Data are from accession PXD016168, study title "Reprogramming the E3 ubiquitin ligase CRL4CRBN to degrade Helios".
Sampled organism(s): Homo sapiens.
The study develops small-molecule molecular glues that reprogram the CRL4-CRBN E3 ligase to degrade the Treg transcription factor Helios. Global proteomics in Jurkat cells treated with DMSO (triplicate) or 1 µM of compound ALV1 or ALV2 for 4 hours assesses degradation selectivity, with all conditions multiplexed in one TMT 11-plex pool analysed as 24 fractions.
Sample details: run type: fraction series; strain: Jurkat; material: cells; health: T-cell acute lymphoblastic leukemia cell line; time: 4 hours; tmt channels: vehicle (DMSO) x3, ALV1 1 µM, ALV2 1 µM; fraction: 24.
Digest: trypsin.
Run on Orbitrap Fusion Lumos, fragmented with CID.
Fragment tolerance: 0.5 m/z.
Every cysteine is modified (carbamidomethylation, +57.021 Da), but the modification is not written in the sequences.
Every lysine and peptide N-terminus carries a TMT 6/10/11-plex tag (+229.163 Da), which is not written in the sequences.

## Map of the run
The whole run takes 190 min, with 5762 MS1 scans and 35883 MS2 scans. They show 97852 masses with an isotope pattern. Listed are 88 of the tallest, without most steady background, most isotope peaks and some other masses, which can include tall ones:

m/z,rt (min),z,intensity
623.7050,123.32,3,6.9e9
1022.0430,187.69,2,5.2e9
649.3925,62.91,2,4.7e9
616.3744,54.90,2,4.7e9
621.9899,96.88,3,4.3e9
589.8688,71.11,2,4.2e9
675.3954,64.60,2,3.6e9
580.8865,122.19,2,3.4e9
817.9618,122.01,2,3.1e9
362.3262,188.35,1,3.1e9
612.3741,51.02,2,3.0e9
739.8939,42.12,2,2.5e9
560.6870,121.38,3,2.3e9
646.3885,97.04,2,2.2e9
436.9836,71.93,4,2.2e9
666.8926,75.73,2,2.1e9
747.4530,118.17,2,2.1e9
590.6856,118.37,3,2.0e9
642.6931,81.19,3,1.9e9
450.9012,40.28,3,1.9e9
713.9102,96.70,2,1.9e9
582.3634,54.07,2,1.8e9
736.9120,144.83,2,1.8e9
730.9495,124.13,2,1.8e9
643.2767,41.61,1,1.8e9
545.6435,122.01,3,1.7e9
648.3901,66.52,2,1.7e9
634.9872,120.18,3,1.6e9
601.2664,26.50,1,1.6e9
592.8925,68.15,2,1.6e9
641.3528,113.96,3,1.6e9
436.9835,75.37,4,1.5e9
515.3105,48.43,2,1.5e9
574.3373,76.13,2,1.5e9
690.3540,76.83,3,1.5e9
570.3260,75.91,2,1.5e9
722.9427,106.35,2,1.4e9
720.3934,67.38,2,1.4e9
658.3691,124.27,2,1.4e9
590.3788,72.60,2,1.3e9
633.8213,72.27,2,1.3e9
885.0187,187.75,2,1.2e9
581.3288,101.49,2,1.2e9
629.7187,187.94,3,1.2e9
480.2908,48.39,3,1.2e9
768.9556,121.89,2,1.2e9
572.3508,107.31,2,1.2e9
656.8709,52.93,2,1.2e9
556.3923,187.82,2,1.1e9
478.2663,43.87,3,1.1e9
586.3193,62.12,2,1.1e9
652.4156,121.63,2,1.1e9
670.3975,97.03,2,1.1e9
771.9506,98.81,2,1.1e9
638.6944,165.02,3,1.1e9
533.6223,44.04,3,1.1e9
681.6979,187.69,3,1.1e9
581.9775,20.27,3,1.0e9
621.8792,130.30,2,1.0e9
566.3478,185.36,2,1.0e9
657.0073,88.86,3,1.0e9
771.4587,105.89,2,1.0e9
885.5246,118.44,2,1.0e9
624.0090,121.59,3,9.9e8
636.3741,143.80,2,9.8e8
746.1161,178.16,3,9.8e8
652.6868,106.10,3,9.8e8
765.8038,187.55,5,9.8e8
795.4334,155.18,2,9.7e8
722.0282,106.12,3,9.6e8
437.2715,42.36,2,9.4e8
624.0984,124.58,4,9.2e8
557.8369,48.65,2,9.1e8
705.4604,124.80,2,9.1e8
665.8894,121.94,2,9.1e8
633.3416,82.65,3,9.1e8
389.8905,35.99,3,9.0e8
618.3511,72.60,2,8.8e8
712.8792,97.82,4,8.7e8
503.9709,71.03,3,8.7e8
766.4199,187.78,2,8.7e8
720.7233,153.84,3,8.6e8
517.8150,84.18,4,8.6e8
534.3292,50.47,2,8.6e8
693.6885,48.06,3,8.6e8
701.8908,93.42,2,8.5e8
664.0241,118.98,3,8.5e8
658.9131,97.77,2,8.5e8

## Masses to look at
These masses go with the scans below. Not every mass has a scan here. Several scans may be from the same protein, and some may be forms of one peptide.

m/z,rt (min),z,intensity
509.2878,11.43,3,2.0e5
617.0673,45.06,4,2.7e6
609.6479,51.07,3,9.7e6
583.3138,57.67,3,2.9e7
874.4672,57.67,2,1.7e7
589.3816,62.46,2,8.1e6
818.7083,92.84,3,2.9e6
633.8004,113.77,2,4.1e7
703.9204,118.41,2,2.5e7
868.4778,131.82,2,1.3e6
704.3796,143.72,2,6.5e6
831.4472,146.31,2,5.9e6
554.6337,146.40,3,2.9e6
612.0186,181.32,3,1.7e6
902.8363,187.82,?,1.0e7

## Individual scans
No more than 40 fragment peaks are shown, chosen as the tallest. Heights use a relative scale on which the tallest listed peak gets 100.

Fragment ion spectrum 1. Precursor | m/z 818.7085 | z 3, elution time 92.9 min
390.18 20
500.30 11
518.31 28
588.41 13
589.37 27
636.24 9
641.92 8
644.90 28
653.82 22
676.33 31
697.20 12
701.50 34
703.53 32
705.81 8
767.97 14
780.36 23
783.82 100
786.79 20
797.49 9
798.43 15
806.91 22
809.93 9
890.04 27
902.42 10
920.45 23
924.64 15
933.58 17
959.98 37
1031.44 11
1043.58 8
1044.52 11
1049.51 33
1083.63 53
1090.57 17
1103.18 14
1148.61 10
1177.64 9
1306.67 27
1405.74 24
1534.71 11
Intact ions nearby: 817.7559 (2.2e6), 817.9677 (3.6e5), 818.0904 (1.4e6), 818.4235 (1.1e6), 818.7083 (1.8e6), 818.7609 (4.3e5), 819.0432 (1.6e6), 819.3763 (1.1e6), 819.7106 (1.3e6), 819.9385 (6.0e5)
Suggested sequence: MNLLNDCSEVEDESAQTGGR (near certain)
From: Neurofibromin (NF1, P21359)
Fragment assignments:
- 390.18: y4+
- 500.30: y5-H2O+
- 518.31: y5+
- 588.41: b3+
- 589.37: y6+
- 653.82: b9++
- 676.33: y7+
- 701.50: b4+
- 703.53: b10++
- 767.97: b11++
- 797.49: b5-H2O+
- 798.43: b5-NH3+
- 890.04: b13++
- 902.42: y9-H2O+
- 920.45: y9+
- 924.64: b14-H2O++
- 933.58: b14++
- 959.98: b15-H2O++
- 1031.44: y10-H2O+
- 1049.51: y10+
- 1083.63: b17++
- 1090.57: b7+
- 1103.18: b18-H2O++
- 1148.61: y11+
- 1177.64: b8+
- 1306.67: b9+
- 1405.74: b10+
- 1534.71: b11+

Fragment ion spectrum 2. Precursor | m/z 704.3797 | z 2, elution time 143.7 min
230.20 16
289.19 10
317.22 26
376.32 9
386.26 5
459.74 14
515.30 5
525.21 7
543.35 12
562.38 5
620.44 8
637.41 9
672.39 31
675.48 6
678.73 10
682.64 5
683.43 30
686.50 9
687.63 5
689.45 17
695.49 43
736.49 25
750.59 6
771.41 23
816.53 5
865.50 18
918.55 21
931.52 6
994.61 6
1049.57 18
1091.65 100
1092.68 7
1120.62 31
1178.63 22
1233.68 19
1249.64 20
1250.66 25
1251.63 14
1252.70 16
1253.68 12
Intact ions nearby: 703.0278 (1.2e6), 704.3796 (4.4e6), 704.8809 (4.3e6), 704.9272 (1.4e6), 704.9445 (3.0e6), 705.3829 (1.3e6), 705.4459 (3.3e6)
Suggested sequence: SPEEVFMAIR (near certain)
From: Neurofibromin (NF1, P21359)
Fragment assignments:
- 289.19: a1+
- 317.22: b1+
- 386.26: a2+
- 515.30: a3+
- 525.21: b3-H2O+
- 543.35: b3+
- 620.44: y5-NH3+
- 637.41: y5+
- 672.39: b4+
- 695.49: precursor-H2O++
- 736.49: y6+
- 771.41: b5+
- 865.50: y7+
- 918.55: b6+
- 994.61: y8+
- 1049.57: b7+
- 1091.65: y9+
- 1120.62: b8+
- 1233.68: b9+

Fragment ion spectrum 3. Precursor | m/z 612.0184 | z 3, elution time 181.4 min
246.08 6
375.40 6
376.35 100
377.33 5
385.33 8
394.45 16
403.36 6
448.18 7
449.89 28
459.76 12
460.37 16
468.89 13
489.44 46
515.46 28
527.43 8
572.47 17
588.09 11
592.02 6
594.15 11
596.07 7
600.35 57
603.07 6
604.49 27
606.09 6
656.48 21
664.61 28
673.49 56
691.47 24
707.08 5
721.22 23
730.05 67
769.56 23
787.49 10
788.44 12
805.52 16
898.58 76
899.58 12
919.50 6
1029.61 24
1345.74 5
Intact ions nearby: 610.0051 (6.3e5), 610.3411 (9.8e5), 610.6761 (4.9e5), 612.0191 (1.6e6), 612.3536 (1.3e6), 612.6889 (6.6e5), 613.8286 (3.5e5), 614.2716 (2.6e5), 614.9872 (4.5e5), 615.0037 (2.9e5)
Suggested sequence: ALLELEMNSDLK (near certain)
From: Small ribosomal subunit protein eS7 (RPS7, P62081)
Fragment assignments:
- 376.35: y1+
- 377.33: y1+ M+1
- 385.33: b5++
- 403.36: y5++
- 449.89: b6++
- 459.76: y6-H2O++
- 468.89: y6++
- 489.44: y2+
- 515.46: b7++
- 527.43: b3+
- 572.47: b8++
- 604.49: y3+
- 606.09: precursor-H2O+++
- 656.48: b4+
- 664.61: b10-H2O++
- 673.49: b10++
- 691.47: y4+
- 721.22: b11-H2O++
- 730.05: b11++
- 769.56: b5+
- 787.49: y5-H2O+
- 788.44: y5-NH3+
- 805.52: y5+
- 898.58: b6+
- 899.58: b6+ M+1
- 919.50: y6-NH3+
- 1029.61: b7+
- 1345.74: b10+

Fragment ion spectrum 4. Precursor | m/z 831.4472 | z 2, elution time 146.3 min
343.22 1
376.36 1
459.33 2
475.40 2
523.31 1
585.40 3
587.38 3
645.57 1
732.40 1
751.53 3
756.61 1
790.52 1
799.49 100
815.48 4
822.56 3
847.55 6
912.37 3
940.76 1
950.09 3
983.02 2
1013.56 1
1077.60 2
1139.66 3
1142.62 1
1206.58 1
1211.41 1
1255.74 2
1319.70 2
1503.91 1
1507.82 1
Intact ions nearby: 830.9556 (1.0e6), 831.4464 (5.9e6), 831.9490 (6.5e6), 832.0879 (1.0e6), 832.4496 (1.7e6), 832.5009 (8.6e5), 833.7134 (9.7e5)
Suggested sequence: ILEFDYEM[+15.9949]K (near certain)
From: Sister chromatid cohesion protein DCC1 (DSCC1, Q9BVC3)
Fragment assignments:
- 376.36: y1+
- 585.40: b3+
- 815.48: y4+
- 822.56: precursor-H2O++
- 847.55: b5+
- 912.37: y5-H2O+
- 1077.60: y6+
- 1139.66: b7+
- 1319.70: y8+

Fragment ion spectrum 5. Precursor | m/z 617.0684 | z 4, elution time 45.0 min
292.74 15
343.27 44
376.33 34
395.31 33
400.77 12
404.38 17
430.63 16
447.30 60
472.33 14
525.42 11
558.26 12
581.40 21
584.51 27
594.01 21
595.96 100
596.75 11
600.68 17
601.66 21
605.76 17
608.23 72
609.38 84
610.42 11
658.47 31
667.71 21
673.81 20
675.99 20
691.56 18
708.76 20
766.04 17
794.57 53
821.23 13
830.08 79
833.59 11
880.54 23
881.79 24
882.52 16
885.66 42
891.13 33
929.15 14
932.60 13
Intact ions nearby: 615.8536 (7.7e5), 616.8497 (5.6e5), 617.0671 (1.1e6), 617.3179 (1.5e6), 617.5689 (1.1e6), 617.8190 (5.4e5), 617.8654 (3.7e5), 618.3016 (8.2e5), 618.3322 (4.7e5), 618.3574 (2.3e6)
Suggested sequence: IEHPTAGNTEAWEDTHAK (near certain)
From: Neurofibromin (NF1, P21359)
Fragment assignments:
- 292.74: y3++
- 343.27: b1+
- 376.33: y1+
- 400.77: y5++
- 404.38: b5++
- 447.30: y2+
- 472.33: b2+
- 525.42: b8++
- 581.40: a3+
- 584.51: y3+
- 594.01: y8++
- 609.38: b3+
- 610.42: b3+ M+1
- 658.47: y9++
- 675.99: b11++
- 708.76: y10++ or y17+++
- 766.04: y11++
- 794.57: y12++
- 830.08: y13++
- 833.59: b13++
- 880.54: y14++
- 891.13: b14++
- 929.15: y15++
- 932.60: b15-H2O++

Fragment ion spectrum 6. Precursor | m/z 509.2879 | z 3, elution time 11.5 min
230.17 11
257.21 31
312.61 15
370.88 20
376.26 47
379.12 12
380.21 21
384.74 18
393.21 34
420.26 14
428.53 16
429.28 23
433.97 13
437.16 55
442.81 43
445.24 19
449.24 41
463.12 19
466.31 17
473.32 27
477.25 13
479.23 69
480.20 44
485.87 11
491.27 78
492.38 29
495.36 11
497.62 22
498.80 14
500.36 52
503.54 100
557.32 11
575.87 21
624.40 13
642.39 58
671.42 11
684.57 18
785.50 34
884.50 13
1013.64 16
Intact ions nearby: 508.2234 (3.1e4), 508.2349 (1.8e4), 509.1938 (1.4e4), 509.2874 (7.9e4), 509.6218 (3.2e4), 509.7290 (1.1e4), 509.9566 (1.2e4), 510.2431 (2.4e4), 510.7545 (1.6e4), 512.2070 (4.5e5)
Suggested sequence: AQQNNVEHK (near certain)
From: Small ribosomal subunit protein eS7 (RPS7, P62081)
Fragment assignments:
- 257.21: y2++
- 376.26: y1+
- 393.21: b5++
- 428.53: y5++
- 429.28: b2+
- 433.97: b6-H2O++
- 442.81: b6++
- 495.36: y2-H2O+
- 503.54: precursor-H2O+++
- 557.32: b3+
- 575.87: b8++
- 624.40: y3-H2O+
- 642.39: y3+
- 671.42: b4+
- 785.50: b5+
- 884.50: b6+
- 1013.64: b7+

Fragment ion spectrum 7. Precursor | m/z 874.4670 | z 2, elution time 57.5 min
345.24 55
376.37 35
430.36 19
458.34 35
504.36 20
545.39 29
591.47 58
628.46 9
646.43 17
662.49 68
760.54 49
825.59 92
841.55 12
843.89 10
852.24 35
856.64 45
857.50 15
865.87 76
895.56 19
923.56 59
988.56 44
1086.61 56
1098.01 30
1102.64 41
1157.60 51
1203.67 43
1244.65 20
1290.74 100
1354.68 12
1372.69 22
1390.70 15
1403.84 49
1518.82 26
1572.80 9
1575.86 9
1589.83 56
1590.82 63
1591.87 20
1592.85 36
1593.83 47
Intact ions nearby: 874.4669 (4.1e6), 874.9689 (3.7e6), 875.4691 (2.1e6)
Suggested sequence: DISTNYYASQK (near certain)
From: Endoplasmin (HSP90B1, P14625)
Fragment assignments:
- 345.24: b1+
- 376.37: y1+
- 430.36: a2+
- 458.34: b2+
- 504.36: y2+
- 545.39: b3+
- 591.47: y3+
- 628.46: b4-H2O+
- 646.43: b4+
- 662.49: y4+
- 760.54: b5+
- 825.59: y5+
- 865.87: precursor-H2O++
- 895.56: a6+
- 923.56: b6+
- 988.56: y6+
- 1086.61: b7+
- 1102.64: y7+
- 1157.60: b8+
- 1203.67: y8+
- 1244.65: b9+
- 1290.74: y9+
- 1354.68: b10-H2O+
- 1372.69: b10+
- 1403.84: y10+

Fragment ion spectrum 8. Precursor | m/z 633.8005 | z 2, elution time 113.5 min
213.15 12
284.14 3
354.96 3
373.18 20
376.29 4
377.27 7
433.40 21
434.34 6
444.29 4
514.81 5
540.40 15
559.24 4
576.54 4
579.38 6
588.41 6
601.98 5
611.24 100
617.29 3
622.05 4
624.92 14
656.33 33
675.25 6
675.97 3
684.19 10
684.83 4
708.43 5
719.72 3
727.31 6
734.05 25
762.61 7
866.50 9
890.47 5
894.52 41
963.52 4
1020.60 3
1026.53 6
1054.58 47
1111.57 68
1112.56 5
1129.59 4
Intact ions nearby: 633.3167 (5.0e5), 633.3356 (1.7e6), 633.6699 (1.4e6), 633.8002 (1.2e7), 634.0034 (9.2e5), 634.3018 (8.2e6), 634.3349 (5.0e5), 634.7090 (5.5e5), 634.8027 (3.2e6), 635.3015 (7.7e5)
Suggested sequence: FYAPWCGH (near certain)
From: Protein disulfide-isomerase A3 (PDIA3, P30101) (or a close relative)
Fragment assignments:
- 213.15: y2+
- 373.18: y3+
- 377.27: b1+
- 540.40: b2+
- 559.24: y4+
- 611.24: b3+
- 624.92: precursor-H2O++
- 656.33: y5+
- 708.43: b4+
- 727.31: y6+
- 866.50: a5+
- 890.47: y7+
- 894.52: b5+
- 1026.53: a6+
- 1054.58: b6+
- 1111.57: b7+
- 1112.56: b7+ M+1

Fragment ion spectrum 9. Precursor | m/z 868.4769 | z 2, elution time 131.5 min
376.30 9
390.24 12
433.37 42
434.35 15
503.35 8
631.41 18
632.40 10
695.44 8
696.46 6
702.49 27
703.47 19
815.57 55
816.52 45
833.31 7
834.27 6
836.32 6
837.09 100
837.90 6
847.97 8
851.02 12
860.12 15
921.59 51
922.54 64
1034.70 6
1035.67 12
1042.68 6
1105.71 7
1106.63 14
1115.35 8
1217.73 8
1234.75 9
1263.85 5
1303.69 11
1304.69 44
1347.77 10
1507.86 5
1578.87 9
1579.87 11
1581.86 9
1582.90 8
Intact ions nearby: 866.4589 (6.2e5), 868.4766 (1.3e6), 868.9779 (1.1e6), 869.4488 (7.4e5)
Suggested sequence: CIQALPEFDGK (near certain)
From: Endoplasmin (HSP90B1, P14625) (or a close relative)
Fragment assignments:
- 376.30: y1+
- 390.24: b1+
- 433.37: y2+
- 434.35: y2+ M+1
- 503.35: b2+
- 631.41: b3+
- 695.44: y4+
- 702.49: b4+
- 815.57: b5+
- 921.59: y6+
- 1034.70: y7+
- 1105.71: y8+
- 1303.69: b9+

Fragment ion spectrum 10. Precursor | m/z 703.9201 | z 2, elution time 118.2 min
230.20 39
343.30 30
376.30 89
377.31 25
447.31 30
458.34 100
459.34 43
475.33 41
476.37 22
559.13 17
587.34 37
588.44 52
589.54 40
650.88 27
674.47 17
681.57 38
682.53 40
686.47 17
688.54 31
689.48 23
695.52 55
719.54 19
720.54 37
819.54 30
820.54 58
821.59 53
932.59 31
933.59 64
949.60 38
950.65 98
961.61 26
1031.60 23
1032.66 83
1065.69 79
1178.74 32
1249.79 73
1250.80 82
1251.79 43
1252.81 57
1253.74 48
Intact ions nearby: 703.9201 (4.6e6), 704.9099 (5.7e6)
Suggested sequence: LDETMLVK (near certain)
From: Neurofibromin (NF1, P21359)
Fragment assignments:
- 343.30: b1+
- 376.30: y1+
- 377.31: y1+ M+1
- 458.34: b2+
- 475.33: y2+
- 587.34: b3+
- 588.44: y3+
- 719.54: y4+
- 819.54: b5+
- 820.54: y5+
- 932.59: b6+
- 949.60: y6+
- 1031.60: b7+

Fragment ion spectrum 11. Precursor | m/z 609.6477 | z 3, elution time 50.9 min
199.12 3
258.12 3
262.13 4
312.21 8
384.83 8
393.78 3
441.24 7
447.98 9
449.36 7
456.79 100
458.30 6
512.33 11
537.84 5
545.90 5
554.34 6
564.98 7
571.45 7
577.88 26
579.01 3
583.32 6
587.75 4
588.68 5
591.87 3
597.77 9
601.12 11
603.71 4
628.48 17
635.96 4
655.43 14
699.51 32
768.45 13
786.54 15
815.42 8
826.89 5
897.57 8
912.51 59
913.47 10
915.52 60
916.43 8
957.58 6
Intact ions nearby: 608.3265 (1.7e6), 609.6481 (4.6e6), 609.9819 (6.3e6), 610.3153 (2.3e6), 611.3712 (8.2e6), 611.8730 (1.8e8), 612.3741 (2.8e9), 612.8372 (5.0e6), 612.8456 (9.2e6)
Suggested sequence: VELGASEPCTLEHR (near certain)
From: Tastin (TROAP, Q12815)
Fragment assignments:
- 312.21: y2+
- 441.24: y3+
- 447.98: y7-H2O++
- 449.36: b7-H2O++
- 456.79: y7++
- 458.30: b2+
- 512.33: y8-H2O++
- 554.34: y4+
- 564.98: y9++
- 571.45: b3+
- 577.88: b9-H2O++
- 603.71: precursor-H2O+++
- 628.48: b4+
- 655.43: y5+
- 699.51: b5+
- 768.45: b6-H2O+
- 786.54: b6+
- 815.42: y6+
- 826.89: b13++
- 897.57: b7-H2O+
- 912.51: y7+
- 913.47: y7+ M+1
- 915.52: b7+
- 916.43: b7+ M+1

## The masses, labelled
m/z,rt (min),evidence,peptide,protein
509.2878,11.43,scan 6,AQQNNVEHK,RPS7
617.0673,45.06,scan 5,IEHPTAGNTEAWEDTHAK,NF1
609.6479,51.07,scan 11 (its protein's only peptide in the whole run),VELGASEPCTLEHR,TROAP (rests on one peptide)
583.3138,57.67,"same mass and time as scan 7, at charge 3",DISTNYYASQK,HSP90B1
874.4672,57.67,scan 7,DISTNYYASQK,HSP90B1
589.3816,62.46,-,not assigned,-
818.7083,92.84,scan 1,MNLLNDCSEVEDESAQTGGR,NF1
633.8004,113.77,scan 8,FYAPWCGH,PDIA3 (or a close relative)
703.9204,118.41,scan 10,LDETMLVK,NF1
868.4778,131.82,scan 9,CIQALPEFDGK,HSP90B1 (or a close relative)
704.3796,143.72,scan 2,SPEEVFMAIR,NF1
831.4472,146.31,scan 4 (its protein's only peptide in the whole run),ILEFDYEM[+15.9949]K,DSCC1 (rests on one peptide)
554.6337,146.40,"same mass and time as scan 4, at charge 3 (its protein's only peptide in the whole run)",ILEFDYEM[+15.9949]K,DSCC1 (rests on one peptide)
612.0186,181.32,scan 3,ALLELEMNSDLK,RPS7
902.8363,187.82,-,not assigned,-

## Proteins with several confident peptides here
- Scans 1, 2, 5 and 10: 4 peptides of Neurofibromin (NF1, P21359). These scans cover residues 104-111, 766-783, 1111-1130 and 2355-2364 of its 2839 residues.
- Scans 3 and 6: 2 peptides of Small ribosomal subunit protein eS7 (RPS7, P62081). These scans cover residues 26-37 and 161-169 of its 194 residues.
- Scans 7 and 9: 2 peptides of Endoplasmin (HSP90B1, P14625). These scans cover residues 576-586 and 672-682 of its 803 residues. 1 of the peptides could also come from a close relative.